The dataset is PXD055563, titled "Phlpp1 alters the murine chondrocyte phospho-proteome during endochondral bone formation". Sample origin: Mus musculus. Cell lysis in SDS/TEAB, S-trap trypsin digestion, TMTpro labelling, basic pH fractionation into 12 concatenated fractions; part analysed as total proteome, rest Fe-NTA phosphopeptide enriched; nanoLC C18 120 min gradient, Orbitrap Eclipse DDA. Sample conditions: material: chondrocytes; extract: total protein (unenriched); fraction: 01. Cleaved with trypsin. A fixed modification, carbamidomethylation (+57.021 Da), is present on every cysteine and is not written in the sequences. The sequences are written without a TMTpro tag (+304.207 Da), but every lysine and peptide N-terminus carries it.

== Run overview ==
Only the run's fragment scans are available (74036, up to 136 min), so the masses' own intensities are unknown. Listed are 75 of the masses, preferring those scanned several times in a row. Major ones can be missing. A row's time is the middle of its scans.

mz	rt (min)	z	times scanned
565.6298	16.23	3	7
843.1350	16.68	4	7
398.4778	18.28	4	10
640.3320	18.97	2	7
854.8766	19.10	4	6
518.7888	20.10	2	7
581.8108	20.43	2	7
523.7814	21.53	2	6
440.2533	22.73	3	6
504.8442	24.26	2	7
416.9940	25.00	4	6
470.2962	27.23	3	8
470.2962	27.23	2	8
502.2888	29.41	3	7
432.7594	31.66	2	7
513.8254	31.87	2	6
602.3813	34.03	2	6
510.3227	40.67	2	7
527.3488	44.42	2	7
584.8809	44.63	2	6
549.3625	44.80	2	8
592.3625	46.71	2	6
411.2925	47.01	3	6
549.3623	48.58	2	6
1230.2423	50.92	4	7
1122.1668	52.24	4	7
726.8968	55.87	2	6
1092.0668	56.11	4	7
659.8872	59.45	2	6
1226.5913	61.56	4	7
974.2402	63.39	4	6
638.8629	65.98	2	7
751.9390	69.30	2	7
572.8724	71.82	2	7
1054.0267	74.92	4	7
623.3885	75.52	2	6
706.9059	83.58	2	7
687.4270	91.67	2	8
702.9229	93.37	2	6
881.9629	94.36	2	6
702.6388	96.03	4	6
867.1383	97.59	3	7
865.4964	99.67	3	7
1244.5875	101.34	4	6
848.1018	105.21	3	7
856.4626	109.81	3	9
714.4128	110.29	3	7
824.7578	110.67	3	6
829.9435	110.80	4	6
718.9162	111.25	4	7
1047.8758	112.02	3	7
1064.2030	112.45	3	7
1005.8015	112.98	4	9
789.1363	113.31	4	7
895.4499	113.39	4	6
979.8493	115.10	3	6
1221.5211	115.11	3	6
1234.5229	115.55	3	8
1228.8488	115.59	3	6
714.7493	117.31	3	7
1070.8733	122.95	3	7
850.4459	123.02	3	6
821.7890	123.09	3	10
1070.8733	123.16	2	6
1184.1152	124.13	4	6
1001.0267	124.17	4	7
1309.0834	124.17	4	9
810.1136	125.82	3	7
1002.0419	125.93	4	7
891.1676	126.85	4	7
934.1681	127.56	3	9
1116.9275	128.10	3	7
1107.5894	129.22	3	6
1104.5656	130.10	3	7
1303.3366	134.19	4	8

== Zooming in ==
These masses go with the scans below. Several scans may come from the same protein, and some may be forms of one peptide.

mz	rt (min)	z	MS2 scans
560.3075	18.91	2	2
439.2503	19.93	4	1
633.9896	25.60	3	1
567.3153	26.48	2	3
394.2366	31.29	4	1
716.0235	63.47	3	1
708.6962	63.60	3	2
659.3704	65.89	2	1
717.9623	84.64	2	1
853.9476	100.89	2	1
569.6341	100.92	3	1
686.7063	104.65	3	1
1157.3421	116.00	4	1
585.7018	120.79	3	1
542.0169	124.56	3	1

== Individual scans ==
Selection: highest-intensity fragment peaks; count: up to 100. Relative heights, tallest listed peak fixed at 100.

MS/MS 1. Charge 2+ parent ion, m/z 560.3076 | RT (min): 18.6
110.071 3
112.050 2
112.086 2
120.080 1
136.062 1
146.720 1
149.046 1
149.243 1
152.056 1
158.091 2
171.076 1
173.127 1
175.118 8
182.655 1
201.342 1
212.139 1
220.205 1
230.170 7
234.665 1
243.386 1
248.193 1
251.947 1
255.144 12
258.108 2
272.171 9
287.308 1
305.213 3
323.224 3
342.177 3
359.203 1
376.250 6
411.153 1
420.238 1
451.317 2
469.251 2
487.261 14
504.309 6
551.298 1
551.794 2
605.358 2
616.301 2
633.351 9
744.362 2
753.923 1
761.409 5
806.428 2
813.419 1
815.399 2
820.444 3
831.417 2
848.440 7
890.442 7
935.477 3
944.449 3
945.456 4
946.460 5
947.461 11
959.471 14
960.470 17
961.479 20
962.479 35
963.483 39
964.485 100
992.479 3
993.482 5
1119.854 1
Top hit: AQEQSPR [0.99]
Matched peaks:
| m/z | ion |
|---|---|
| 175.118 | y1 +R |
| 272.171 | y2 +P |
| 359.203 | y3 +S |
| 487.261 | y4 +Q |
| 616.301 | y5 +E |
| 744.362 | y6 +Q |
| 376.250 | b1 +A |
| 504.309 | b2 +Q |
| 633.351 | b3 +E |
| 761.409 | b4 +Q |
| 848.440 | b5 +S |
| 158.091 | y1-NH3 |
| 255.144 | y2-NH3 |
| 342.177 | y3-NH3 |
| 469.251 | y4-H2O |
| 831.417 | b5-NH3 |
| 605.358 | a3 |
| 820.444 | a5 |
| 551.298 | parent-H2O++ |
| 551.794 | parent-NH3++ |
| 112.086 | immonium R-NH3 |
| 305.213 | tag ion |

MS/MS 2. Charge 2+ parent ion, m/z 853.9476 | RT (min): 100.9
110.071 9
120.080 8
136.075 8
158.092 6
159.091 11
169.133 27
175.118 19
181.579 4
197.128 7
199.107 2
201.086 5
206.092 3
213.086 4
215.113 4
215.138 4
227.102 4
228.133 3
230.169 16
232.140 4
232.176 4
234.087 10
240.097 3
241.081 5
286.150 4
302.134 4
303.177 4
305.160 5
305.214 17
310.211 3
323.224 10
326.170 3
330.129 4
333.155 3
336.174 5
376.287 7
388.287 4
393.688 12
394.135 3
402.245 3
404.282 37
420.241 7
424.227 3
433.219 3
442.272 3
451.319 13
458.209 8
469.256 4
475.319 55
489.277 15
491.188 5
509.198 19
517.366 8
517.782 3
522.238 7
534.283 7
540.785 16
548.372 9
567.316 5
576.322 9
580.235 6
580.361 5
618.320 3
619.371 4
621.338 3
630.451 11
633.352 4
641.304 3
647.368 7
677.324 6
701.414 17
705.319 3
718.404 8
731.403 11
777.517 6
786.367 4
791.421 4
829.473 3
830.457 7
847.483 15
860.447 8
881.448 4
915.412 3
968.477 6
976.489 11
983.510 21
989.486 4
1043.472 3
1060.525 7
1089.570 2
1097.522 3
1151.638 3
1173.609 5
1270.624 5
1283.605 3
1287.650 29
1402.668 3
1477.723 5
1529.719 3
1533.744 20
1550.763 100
Top hit: DNLAEELESVAGR [0.99]
Matched peaks:
| m/z | ion |
|---|---|
| 175.118 | y1 +R |
| 232.140 | y2 +G |
| 303.177 | y3 +A |
| 402.245 | y4 +V |
| 489.277 | y5 +S |
| 618.320 | y6 +E |
| 731.403 | y7 +L |
| 860.447 | y8 +E |
| 989.486 | y9 +E |
| 1060.525 | y10 +A |
| 1173.609 | y11 +L |
| 1287.650 | y12 +N |
| 420.241 | b1 +D |
| 534.283 | b2 +N |
| 647.368 | b3 +L |
| 718.404 | b4 +A |
| 976.489 | b6 +EE |
| 1089.570 | b7 +L |
| 158.092 | y1-NH3 |
| 215.113 | y2-NH3 |
| 286.150 | y3-NH3 |
| 1270.624 | y12-NH3 |
| 619.371 | a3 |
| 228.133 | internal-VAG |
| 330.129 | internal-AEE |
| 305.214 | tag ion |

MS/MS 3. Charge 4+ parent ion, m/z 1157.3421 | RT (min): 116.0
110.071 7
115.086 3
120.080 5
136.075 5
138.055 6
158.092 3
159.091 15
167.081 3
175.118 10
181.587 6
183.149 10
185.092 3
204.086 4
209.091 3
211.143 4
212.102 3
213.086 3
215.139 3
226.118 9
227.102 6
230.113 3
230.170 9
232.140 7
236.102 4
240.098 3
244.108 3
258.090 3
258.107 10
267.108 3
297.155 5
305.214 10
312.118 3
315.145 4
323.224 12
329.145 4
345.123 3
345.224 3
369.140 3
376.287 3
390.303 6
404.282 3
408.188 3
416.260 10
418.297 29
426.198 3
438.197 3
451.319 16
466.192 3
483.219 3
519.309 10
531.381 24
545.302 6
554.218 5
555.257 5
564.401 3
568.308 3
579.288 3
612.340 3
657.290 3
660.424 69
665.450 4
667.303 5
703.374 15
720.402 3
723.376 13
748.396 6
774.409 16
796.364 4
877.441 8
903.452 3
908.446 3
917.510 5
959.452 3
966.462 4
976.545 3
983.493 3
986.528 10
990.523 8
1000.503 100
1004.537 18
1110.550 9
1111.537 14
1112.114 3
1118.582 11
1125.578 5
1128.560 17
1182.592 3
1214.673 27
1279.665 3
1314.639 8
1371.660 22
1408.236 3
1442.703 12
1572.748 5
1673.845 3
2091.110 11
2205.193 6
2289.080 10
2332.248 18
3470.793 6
Top hit: LLEPCSPIPILTDAHELQPQAEGIQEAGWQPEAGTEALGR [0.99]
Matched peaks:
| m/z | ion |
|---|---|
| 175.118 | y1 +R |
| 232.140 | y2 +G |
| 345.224 | y3 +L |
| 416.260 | y4 +A |
| 545.302 | y5 +E |
| 703.374 | y7 +GT |
| 774.409 | y8 +A |
| 903.452 | y9 +E |
| 1000.503 | y10 +P |
| 1128.560 | y11 +Q |
| 1314.639 | y12 +W |
| 1371.660 | y13 +G |
| 1442.703 | y14 +A |
| 418.297 | b1 +L |
| 531.381 | b2 +L |
| 660.424 | b3 +E |
| 917.510 | b5 +PC |
| 1004.537 | b6 +S |
| 1214.673 | b8 +PI |
| 2091.110 | b16 |
| 2332.248 | b18 +LQ |
| 158.092 | y1-NH3 |
| 1110.550 | y11-H2O |
| 1111.537 | y11-NH3 |
| 986.528 | b6-H2O |
| 390.303 | a1 |
| 976.545 | a6 |
| 167.081 | internal-SP-H2O |
| 183.149 | internal-PI-CO |
| 185.092 | internal-SP |
| 209.091 | internal-EP-H2O |
| 211.143 | internal-PI |
| 212.102 | internal-AGT-H2O |
| 215.139 | internal-LT |
| 226.118 | internal-QP |
| 227.102 | internal-EP |
| 230.113 | internal-AGT |
| 240.098 | internal-QE-H2O |
| 244.108 | internal-GW |
| 258.090 | internal-PC |
| 258.107 | internal-QE |
| 267.108 | internal-HE |
| 297.155 | internal-PQA |
| 315.145 | internal-WQ |
| 329.145 | internal-QAE |
| 345.123 | internal-PCS |
| 426.198 | internal-PQAE |
| 483.219 | internal-PQAEG |
| 555.257 | internal-PCSPI |
| 110.071 | immonium H |
| 159.091 | immonium W |
| 305.214 | tag ion |

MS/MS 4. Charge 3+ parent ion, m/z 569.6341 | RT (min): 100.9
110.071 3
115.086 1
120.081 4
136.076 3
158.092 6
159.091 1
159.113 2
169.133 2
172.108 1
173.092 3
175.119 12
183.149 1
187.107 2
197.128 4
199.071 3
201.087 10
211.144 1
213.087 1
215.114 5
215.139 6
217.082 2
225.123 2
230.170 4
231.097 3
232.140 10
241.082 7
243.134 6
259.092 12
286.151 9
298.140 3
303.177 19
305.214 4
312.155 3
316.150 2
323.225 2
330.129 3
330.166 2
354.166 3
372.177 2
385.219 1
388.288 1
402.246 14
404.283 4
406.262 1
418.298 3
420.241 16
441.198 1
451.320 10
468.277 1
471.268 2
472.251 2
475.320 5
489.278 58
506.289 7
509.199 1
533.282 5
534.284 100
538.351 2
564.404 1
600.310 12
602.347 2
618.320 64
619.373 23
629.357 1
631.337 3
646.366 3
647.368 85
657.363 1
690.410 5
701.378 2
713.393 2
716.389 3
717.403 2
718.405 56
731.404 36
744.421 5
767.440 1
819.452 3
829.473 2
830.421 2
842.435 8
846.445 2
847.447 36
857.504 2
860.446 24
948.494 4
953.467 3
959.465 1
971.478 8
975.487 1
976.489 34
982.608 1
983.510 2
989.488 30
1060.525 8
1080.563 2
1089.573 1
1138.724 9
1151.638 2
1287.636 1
Same neutral mass as scan 2, in a different charge state and at about the same time. The peaks in common include that scan's y3, y4, y5, y6, y7, y8, y9 and y10.
Top hit: DNLAEELESVAGR [0.99]
Matched peaks:
| m/z | ion |
|---|---|
| 175.119 | y1 +R |
| 232.140 | y2 +G |
| 303.177 | y3 +A |
| 402.246 | y4 +V |
| 489.278 | y5 +S |
| 618.320 | y6 +E |
| 731.404 | y7 +L |
| 860.446 | y8 +E |
| 989.488 | y9 +E |
| 1060.525 | y10 +A |
| 420.241 | b1 +D |
| 534.284 | b2 +N |
| 647.368 | b3 +L |
| 718.405 | b4 +A |
| 847.447 | b5 +E |
| 976.489 | b6 +E |
| 1089.573 | b7 +L |
| 158.092 | y1-NH3 |
| 215.114 | y2-NH3 |
| 286.151 | y3-NH3 |
| 385.219 | y4-NH3 |
| 471.268 | y5-H2O |
| 472.251 | y5-NH3 |
| 600.310 | y6-H2O |
| 713.393 | y7-H2O |
| 842.435 | y8-H2O |
| 971.478 | y9-H2O |
| 629.357 | b3-H2O |
| 701.378 | b4-NH3 |
| 830.421 | b5-NH3 |
| 959.465 | b6-NH3 |
| 506.289 | a2 |
| 619.373 | a3 |
| 690.410 | a4 |
| 819.452 | a5 |
| 948.494 | a6 |
| 159.113 | internal-SV-CO |
| 173.092 | internal-AE-CO |
| 187.107 | internal-SV |
| 199.071 | internal-ES-H2O |
| 201.087 | internal-AE |
| 215.139 | internal-EL-CO |
| 217.082 | internal-ES |
| 225.123 | internal-EL-H2O |
| 231.097 | internal-EE-CO |
| 241.082 | internal-EE-H2O |
| 243.134 | internal-EL |
| 259.092 | internal-EE |
| 298.140 | internal-ESV-H2O |
| 312.155 | internal-LES-H2O |
| 316.150 | internal-ESV |
| 330.129 | internal-AEE |
| 330.166 | internal-LES |
| 354.166 | internal-EEL-H2O |
| 372.177 | internal-EEL |
| 305.214 | tag ion |

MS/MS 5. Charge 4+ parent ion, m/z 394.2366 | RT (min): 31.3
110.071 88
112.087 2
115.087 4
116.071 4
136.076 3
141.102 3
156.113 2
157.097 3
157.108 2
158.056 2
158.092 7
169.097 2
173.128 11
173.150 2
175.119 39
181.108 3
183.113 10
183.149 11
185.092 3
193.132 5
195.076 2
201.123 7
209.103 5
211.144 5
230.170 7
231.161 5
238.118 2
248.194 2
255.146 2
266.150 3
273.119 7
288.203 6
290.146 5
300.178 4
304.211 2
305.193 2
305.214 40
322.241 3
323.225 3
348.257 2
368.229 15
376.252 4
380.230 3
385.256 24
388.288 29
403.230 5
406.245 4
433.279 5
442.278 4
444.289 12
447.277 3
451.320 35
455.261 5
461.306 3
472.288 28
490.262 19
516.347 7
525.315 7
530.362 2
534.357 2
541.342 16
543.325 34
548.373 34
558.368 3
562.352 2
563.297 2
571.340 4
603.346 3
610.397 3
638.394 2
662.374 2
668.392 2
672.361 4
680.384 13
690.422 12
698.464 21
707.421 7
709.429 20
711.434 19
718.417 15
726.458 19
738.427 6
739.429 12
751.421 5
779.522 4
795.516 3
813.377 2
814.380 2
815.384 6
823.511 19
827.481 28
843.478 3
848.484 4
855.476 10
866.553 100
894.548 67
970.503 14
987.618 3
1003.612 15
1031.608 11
Top hit: RPPAPAHASPIR [0.99]
Matched peaks:
| m/z | ion |
|---|---|
| 175.119 | y1 +R |
| 288.203 | y2 +I |
| 385.256 | y3 +P |
| 193.132 | y3++ |
| 472.288 | y4 +S |
| 543.325 | y5 +A |
| 680.384 | y6 +H |
| 751.421 | y7 +A |
| 231.161 | b1++ +R |
| 558.368 | b2 +P |
| 726.458 | b4 +PA |
| 823.511 | b5 +P |
| 894.548 | b6 +A |
| 1031.608 | b7 +H |
| 157.108 | y1-H2O |
| 158.092 | y1-NH3 |
| 368.229 | y3-NH3 |
| 455.261 | y4-NH3 |
| 525.315 | y5-H2O |
| 662.374 | y6-H2O |
| 541.342 | b2-NH3 |
| 638.394 | b3-NH3 |
| 709.429 | b4-NH3 |
| 698.464 | a4 |
| 795.516 | a5 |
| 866.553 | a6 |
| 1003.612 | a7 |
| 141.102 | internal-PA-CO |
| 157.097 | internal-SP-CO |
| 169.097 | internal-PA |
| 181.108 | internal-AH-CO |
| 183.149 | internal-PI-CO |
| 185.092 | internal-SP |
| 209.103 | internal-AH |
| 211.144 | internal-PI |
| 266.150 | internal-PPA |
| 110.071 | immonium H |
| 112.087 | immonium R-NH3 |
| 305.214 | tag ion |
Likely interfering peptide: RQEHDISLDR/4 at m/z 393.97, with y2 290.146, y3 403.230, y4 490.262, y5 603.346, b3 718.417, b4 855.476, b5 970.503

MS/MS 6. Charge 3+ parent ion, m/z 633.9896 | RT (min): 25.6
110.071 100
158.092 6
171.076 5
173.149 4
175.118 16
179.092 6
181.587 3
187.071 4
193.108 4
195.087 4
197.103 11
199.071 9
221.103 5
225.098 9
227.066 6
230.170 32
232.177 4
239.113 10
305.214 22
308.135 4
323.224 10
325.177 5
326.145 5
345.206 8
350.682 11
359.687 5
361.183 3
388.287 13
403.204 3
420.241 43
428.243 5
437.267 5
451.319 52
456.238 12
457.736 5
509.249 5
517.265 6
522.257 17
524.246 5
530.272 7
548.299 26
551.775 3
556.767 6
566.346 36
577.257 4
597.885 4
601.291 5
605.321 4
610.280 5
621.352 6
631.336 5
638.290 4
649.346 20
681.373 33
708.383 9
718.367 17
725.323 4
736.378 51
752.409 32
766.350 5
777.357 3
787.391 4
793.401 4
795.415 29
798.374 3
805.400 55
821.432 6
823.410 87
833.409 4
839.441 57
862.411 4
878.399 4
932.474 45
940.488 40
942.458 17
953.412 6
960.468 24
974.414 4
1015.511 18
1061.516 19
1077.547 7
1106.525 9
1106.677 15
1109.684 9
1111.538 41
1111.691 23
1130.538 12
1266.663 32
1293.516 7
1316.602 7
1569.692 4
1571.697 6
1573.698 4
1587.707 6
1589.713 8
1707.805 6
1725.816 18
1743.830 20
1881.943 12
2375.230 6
Top hit: DQTSSHTSADDK [0.99]
Matched peaks:
| m/z | ion |
|---|---|
| 451.319 | y1 +K |
| 566.346 | y2 +D |
| 681.373 | y3 +D |
| 752.409 | y4 +A |
| 839.441 | y5 +S |
| 940.488 | y6 +T |
| 1077.547 | y7 +H |
| 420.241 | b1 +D |
| 548.299 | b2 +Q |
| 649.346 | b3 +T |
| 736.378 | b4 +S |
| 823.410 | b5 +S |
| 960.468 | b6 +H |
| 1061.516 | b7 +T |
| 725.323 | b11++ |
| 821.432 | y5-H2O |
| 530.272 | y7-H2O++ |
| 631.336 | b3-H2O |
| 718.367 | b4-H2O |
| 805.400 | b5-H2O |
| 942.458 | b6-H2O |
| 522.257 | b7-H2O++ |
| 1130.538 | b8-H2O |
| 601.291 | b9-H2O++ |
| 1316.602 | b10-H2O |
| 621.352 | a3 |
| 708.383 | a4 |
| 795.415 | a5 |
| 932.474 | a6 |
| 187.071 | internal-AD |
| 197.103 | internal-SH-CO |
| 221.103 | internal-HT-H2O |
| 225.098 | internal-SH |
| 239.113 | internal-HT |
| 308.135 | internal-SHT-H2O |
| 326.145 | internal-SHT |
| 110.071 | immonium H |
| 305.214 | tag ion |

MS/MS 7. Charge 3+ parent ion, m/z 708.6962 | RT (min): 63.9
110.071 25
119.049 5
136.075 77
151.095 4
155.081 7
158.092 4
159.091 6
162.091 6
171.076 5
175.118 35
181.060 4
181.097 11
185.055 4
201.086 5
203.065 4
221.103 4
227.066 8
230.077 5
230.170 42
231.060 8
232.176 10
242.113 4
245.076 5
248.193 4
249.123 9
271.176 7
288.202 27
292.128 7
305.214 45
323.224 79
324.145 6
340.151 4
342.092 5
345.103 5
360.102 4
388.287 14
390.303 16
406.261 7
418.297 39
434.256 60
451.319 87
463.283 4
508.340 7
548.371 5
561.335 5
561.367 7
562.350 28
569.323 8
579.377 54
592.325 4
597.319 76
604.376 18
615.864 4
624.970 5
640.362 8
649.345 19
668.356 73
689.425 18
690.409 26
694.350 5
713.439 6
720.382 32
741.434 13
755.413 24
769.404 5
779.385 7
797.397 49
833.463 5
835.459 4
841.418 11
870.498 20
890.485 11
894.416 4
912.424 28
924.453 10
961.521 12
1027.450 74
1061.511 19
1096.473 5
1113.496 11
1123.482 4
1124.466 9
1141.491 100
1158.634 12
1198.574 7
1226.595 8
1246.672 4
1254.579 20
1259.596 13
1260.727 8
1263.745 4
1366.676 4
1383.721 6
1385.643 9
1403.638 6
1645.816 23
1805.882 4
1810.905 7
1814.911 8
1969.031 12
Top hit: EYAEDDNIYQQK [0.99]
Matched peaks:
| m/z | ion |
|---|---|
| 451.319 | y1 +K |
| 579.377 | y2 +Q |
| 870.498 | y4 +YQ |
| 434.256 | b1 +E |
| 597.319 | b2 +Y |
| 668.356 | b3 +A |
| 797.397 | b4 +E |
| 912.424 | b5 +D |
| 1027.450 | b6 +D |
| 1141.491 | b7 +N |
| 1254.579 | b8 +I |
| 561.367 | y2-H2O |
| 562.350 | y2-NH3 |
| 689.425 | y3-H2O |
| 690.409 | y3-NH3 |
| 779.385 | b4-H2O |
| 894.416 | b5-H2O |
| 1123.482 | b7-H2O |
| 1124.466 | b7-NH3 |
| 406.261 | a1 |
| 569.323 | a2 |
| 640.362 | a3 |
| 769.404 | a4 |
| 1113.496 | a7 |
| 201.086 | internal-AE |
| 203.065 | internal-DD-CO |
| 227.066 | internal-ED-H2O |
| 230.077 | internal-DN |
| 231.060 | internal-DD |
| 245.076 | internal-ED |
| 292.128 | internal-YQ |
| 342.092 | internal-EDD-H2O |
| 345.103 | internal-DDN |
| 360.102 | internal-EDD |
| 136.075 | immonium Y |
| 305.214 | tag ion |

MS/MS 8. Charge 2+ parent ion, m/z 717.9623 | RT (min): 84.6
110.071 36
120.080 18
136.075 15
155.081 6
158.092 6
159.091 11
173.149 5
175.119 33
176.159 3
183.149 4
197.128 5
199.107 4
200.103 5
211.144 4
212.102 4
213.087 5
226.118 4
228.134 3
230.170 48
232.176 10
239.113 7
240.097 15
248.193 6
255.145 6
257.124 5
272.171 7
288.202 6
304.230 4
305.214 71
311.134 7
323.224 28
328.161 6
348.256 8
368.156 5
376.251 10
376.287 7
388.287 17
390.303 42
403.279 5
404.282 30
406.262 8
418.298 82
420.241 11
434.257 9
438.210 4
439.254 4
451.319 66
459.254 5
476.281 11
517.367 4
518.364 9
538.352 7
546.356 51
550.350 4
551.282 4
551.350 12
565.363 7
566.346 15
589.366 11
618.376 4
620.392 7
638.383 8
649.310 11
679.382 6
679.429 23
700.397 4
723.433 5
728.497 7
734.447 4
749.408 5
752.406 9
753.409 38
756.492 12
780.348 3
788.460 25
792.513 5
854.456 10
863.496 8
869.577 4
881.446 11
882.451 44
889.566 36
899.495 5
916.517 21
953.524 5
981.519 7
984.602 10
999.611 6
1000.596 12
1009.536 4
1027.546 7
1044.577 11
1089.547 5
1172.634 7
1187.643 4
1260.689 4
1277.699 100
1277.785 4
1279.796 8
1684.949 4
Top hit: IQPILDK [0.99]
Matched peaks:
| m/z | ion |
|---|---|
| 451.319 | y1 +K |
| 566.346 | y2 +D |
| 679.429 | y3 +L |
| 792.513 | y4 +I |
| 889.566 | y5 +P |
| 418.298 | b1 +I |
| 546.356 | b2 +Q |
| 756.492 | b4 +PI |
| 869.577 | b5 +L |
| 984.602 | b6 +D |
| 999.611 | y6-H2O |
| 1000.596 | y6-NH3 |
| 390.303 | a1 |
| 518.364 | a2 |
| 728.497 | a4 |
| 439.254 | internal-PILD |
| 305.214 | tag ion |

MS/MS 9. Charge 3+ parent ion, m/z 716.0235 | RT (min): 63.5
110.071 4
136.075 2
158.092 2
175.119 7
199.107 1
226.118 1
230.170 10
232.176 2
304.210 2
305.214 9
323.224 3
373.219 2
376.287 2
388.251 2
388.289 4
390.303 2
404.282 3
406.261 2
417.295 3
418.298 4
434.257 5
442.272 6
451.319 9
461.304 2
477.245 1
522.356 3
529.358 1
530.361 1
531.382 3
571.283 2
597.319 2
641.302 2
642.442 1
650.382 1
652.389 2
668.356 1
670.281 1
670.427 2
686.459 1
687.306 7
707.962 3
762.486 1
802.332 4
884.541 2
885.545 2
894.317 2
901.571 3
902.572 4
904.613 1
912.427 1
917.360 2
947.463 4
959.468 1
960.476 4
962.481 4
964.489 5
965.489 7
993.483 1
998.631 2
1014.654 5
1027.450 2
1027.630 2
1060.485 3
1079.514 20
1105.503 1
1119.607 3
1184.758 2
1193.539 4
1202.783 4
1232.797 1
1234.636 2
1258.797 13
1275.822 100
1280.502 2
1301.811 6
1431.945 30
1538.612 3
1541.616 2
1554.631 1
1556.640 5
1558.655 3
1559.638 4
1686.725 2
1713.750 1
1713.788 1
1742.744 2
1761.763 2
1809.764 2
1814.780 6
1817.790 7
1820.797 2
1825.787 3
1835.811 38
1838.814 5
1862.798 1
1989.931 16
Top hit: no confident match

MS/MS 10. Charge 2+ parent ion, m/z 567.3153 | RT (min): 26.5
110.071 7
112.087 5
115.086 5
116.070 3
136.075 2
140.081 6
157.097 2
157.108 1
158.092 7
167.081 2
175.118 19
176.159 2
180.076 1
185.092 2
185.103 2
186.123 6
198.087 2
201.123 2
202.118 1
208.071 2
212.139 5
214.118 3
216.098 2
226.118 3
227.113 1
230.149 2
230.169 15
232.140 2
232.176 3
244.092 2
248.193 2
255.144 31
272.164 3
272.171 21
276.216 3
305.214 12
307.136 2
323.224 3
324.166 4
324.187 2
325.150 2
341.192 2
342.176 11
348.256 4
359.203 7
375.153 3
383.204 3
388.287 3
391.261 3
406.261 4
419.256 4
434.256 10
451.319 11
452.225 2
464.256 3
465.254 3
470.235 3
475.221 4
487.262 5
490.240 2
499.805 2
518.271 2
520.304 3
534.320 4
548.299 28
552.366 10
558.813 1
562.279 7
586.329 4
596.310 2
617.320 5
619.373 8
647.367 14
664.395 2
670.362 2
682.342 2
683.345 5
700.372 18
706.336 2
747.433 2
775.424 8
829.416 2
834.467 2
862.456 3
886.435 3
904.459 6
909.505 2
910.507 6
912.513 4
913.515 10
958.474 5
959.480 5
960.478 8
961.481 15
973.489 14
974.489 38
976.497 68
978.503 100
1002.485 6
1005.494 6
Top hit: ENVQSPR [0.99]
Matched peaks:
| m/z | ion |
|---|---|
| 175.118 | y1 +R |
| 272.171 | y2 +P |
| 359.203 | y3 +S |
| 487.262 | y4 +Q |
| 586.329 | y5 +V |
| 700.372 | y6 +N |
| 434.256 | b1 +E |
| 548.299 | b2 +N |
| 647.367 | b3 +V |
| 775.424 | b4 +Q |
| 862.456 | b5 +S |
| 157.108 | y1-H2O |
| 158.092 | y1-NH3 |
| 255.144 | y2-NH3 |
| 341.192 | y3-H2O |
| 342.176 | y3-NH3 |
| 470.235 | y4-NH3 |
| 683.345 | y6-NH3 |
| 406.261 | a1 |
| 520.304 | a2 |
| 619.373 | a3 |
| 747.433 | a4 |
| 834.467 | a5 |
| 112.087 | immonium R-NH3 |
| 305.214 | tag ion |

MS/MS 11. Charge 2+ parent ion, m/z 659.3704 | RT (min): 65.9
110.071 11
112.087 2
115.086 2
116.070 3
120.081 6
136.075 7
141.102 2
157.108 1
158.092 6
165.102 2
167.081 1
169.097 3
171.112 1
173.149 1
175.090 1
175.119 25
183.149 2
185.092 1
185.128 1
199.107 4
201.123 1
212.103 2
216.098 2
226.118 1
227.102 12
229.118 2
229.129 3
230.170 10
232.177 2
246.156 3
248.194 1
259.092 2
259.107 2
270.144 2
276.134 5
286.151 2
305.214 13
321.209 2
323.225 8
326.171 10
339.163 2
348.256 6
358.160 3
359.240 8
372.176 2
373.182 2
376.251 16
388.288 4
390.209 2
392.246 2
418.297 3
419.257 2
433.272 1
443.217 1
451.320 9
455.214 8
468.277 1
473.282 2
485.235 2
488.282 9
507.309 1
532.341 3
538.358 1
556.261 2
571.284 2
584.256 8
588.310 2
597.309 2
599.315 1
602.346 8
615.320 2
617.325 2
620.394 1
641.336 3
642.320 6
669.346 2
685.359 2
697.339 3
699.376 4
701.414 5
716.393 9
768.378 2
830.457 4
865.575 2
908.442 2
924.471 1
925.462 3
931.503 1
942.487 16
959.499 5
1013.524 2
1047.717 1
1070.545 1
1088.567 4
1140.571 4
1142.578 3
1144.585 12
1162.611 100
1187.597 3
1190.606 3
Top hit: APEVEELAR [0.99]
Matched peaks:
| m/z | ion |
|---|---|
| 175.119 | y1 +R |
| 246.156 | y2 +A |
| 359.240 | y3 +L |
| 488.282 | y4 +E |
| 617.325 | y5 +E |
| 716.393 | y6 +V |
| 942.487 | y8 +PE |
| 376.251 | b1 +A |
| 602.346 | b3 +PE |
| 701.414 | b4 +V |
| 830.457 | b5 +E |
| 959.499 | b6 +E |
| 157.108 | y1-H2O |
| 158.092 | y1-NH3 |
| 229.129 | y2-NH3 |
| 599.315 | y5-H2O |
| 924.471 | y8-H2O |
| 925.462 | y8-NH3 |
| 348.256 | a1 |
| 931.503 | a6 |
| 326.171 | internal-PEV |
| 358.160 | internal-EVE |
| 372.176 | internal-EEL |
| 455.214 | internal-PEVE |
| 584.256 | internal-PEVEE |
| 697.339 | internal-PEVEEL |
| 112.087 | immonium R-NH3 |
| 305.214 | tag ion |

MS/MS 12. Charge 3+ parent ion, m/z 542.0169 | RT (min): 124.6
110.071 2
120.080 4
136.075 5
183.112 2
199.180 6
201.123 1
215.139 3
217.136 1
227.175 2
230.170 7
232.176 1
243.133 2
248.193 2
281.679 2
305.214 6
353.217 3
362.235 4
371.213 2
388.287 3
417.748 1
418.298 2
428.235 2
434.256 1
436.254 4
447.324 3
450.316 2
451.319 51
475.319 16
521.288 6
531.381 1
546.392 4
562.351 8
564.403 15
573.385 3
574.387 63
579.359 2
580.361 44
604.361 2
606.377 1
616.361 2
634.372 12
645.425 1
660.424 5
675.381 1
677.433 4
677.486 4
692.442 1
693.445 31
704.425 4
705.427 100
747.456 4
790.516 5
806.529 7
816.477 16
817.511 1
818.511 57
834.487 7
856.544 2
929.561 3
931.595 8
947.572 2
Top hit: GLVMLILEK [0.99]
Matched peaks:
| m/z | ion |
|---|---|
| 451.319 | y1 +K |
| 580.361 | y2 +E |
| 693.445 | y3 +L |
| 806.529 | y4 +I |
| 362.235 | b1 +G |
| 475.319 | b2 +L |
| 574.387 | b3 +V |
| 705.427 | b4 +M |
| 818.511 | b5 +L |
| 931.595 | b6 +I |
| 562.351 | y2-H2O |
| 281.679 | y2-H2O++ |
| 447.324 | a2 |
| 546.392 | a3 |
| 677.433 | a4 |
| 790.516 | a5 |
| 199.180 | internal-LI-CO |
| 215.139 | internal-LE-CO |
| 227.175 | internal-LI |
| 243.133 | internal-LE |
| 305.214 | tag ion |
Likely interfering peptide: ESILSLLIK/3 at m/z 542.02, with b2 521.288, y2 564.403, b3 634.372, y3 677.486, b4 747.456, b5 834.487, b6 947.572

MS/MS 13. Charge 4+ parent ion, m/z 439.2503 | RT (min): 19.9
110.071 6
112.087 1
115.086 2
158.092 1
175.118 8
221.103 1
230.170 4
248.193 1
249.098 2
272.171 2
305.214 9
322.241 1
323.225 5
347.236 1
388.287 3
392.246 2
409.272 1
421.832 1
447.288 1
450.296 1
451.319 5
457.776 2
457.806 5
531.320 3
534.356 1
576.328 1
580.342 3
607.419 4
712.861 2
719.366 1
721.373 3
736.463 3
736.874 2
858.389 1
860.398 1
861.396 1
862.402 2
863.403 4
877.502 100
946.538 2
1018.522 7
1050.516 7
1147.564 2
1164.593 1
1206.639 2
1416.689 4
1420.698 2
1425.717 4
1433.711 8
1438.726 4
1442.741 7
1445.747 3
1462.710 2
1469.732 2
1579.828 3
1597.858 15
Top hit: SRPNSGDEKR [0.90]
Matched peaks:
| m/z | ion |
|---|---|
| 175.118 | y1 +R |
| 607.419 | y2 +K |
| 736.463 | y3 +E |
| 1206.639 | y8 |
| 392.246 | b1 +S |
| 1018.522 | b7 |
| 1147.564 | b8 +E |
| 158.092 | y1-NH3 |
| 531.320 | b2-NH3 |
| 112.087 | immonium R-NH3 |
| 305.214 | tag ion |

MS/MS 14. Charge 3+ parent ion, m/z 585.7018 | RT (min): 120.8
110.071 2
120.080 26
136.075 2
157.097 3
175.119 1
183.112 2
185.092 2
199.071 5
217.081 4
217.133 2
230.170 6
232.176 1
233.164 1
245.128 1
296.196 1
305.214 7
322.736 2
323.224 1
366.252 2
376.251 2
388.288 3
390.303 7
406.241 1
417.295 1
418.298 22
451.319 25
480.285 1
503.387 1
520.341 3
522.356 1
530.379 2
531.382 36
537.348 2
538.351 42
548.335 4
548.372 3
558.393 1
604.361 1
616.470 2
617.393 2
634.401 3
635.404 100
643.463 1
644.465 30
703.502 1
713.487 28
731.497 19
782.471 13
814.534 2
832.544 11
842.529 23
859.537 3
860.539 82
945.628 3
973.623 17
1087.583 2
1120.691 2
Top hit: LLLSEIFPSK [0.99]
Matched peaks:
| m/z | ion |
|---|---|
| 451.319 | y1 +K |
| 538.351 | y2 +S |
| 635.404 | y3 +P |
| 782.471 | y4 +F |
| 418.298 | b1 +L |
| 531.382 | b2 +L |
| 644.465 | b3 +L |
| 731.497 | b4 +S |
| 860.539 | b5 +E |
| 973.623 | b6 +I |
| 1120.691 | b7 +F |
| 520.341 | y2-H2O |
| 617.393 | y3-H2O |
| 713.487 | b4-H2O |
| 842.529 | b5-H2O |
| 390.303 | a1 |
| 503.387 | a2 |
| 616.470 | a3 |
| 703.502 | a4 |
| 832.544 | a5 |
| 945.628 | a6 |
| 157.097 | internal-PS-CO |
| 185.092 | internal-PS |
| 199.071 | internal-SE-H2O |
| 217.081 | internal-SE |
| 217.133 | internal-FP-CO |
| 245.128 | internal-FP |
| 120.080 | immonium F |
| 305.214 | tag ion |

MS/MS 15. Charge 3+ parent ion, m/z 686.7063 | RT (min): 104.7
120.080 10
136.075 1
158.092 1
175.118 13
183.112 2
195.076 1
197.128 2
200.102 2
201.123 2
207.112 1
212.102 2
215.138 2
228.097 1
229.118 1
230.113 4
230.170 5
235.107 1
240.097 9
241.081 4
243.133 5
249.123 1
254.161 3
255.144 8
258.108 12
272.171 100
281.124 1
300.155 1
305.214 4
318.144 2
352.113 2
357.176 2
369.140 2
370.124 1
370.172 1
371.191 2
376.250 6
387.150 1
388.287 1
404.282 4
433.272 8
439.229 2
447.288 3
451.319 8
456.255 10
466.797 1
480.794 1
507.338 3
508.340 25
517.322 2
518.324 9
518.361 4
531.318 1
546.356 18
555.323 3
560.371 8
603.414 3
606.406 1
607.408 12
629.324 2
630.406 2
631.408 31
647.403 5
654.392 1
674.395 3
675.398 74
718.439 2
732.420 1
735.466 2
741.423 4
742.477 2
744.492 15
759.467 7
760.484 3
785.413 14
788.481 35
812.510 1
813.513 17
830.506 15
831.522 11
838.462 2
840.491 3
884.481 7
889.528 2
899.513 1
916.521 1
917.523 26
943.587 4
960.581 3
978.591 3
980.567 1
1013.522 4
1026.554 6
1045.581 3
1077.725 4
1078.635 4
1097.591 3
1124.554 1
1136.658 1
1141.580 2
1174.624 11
Top hit: AGLELEQEVVGLEDPR [0.99]
Matched peaks:
| m/z | ion |
|---|---|
| 175.118 | y1 +R |
| 272.171 | y2 +P |
| 629.324 | y5 +LED |
| 785.413 | y7 +VG |
| 884.481 | y8 +V |
| 1013.522 | y9 +E |
| 1141.580 | y10 +Q |
| 376.250 | b1 +A |
| 433.272 | b2 +G |
| 546.356 | b3 +L |
| 675.398 | b4 +E |
| 788.481 | b5 +L |
| 917.523 | b6 +E |
| 1045.581 | b7 +Q |
| 1174.624 | b8 +E |
| 158.092 | y1-NH3 |
| 254.161 | y2-H2O |
| 255.144 | y2-NH3 |
| 370.172 | y3-NH3 |
| 1124.554 | y10-NH3 |
| 899.513 | b6-H2O |
| 518.361 | a3 |
| 647.403 | a4 |
| 760.484 | a5 |
| 889.528 | a6 |
| 201.123 | internal-EV-CO |
| 215.138 | internal-LE-CO |
| 229.118 | internal-EV |
| 230.113 | internal-EQ-CO |
| 240.097 | internal-EQ-H2O |
| 243.133 | internal-LE |
| 258.108 | internal-EQ |
| 300.155 | internal-GLE |
| 357.176 | internal-QEV |
| 369.140 | internal-EQE-H2O |
| 371.191 | internal-LEQ |
| 387.150 | internal-EQE |
| 305.214 | tag ion |
Likely interfering peptide: VNLLSFTGSTQVGK/3 at m/z 687.07, with y1 451.319, y2 508.340, b2 518.324, y3 607.408, b3 631.408, y4 735.466, b4 744.492, b5 831.522, b6 978.591, y7 980.567, b8 1136.658

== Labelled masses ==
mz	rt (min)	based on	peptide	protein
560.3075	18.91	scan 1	AQEQSPR	Glyr1
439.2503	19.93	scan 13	SRPNSGDEKR	Glyr1
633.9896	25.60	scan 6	DQTSSHTSADDK	Glyr1
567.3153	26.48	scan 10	ENVQSPR	Nes
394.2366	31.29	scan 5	RPPAPAHASPIR	Nes
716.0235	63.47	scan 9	no label	-
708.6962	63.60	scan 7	EYAEDDNIYQQK	Otub1
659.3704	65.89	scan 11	APEVEELAR	Nes
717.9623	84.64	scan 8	IQPILDK	Rint1
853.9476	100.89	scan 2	DNLAEELESVAGR	Nes
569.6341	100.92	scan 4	DNLAEELESVAGR	Nes
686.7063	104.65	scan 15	AGLELEQEVVGLEDPR	Nes
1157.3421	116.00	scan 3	LLEPCSPIPILTDAHELQPQAEGIQEAGWQPEAGTEALGR	Nes
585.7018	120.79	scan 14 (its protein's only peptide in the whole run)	LLLSEIFPSK	Dph1 (rests on one peptide)
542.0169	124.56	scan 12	GLVMLILEK	Rint1

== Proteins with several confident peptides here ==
- Scans 1, 6 and 13: 3 peptides of Cytokine-like nuclear factor N-PAC (Glyr1, Q922P9). These scans cover residues 97-108, 118-127 and 162-168 of its 546 residues.
- Scans 2, 3, 4, 5, 10, 11 and 15: 6 peptides of Nestin (Nes, Q6P5H2). These scans cover residues 82-94, 161-181, 890-896, 1354-1369 and 1476-1515 of its 1864 residues.
- Scans 8 and 12: 2 peptides of RAD50-interacting protein 1 (Rint1, Q8BZ36). These scans cover residues 355-361 and 375-383 of its 792 residues.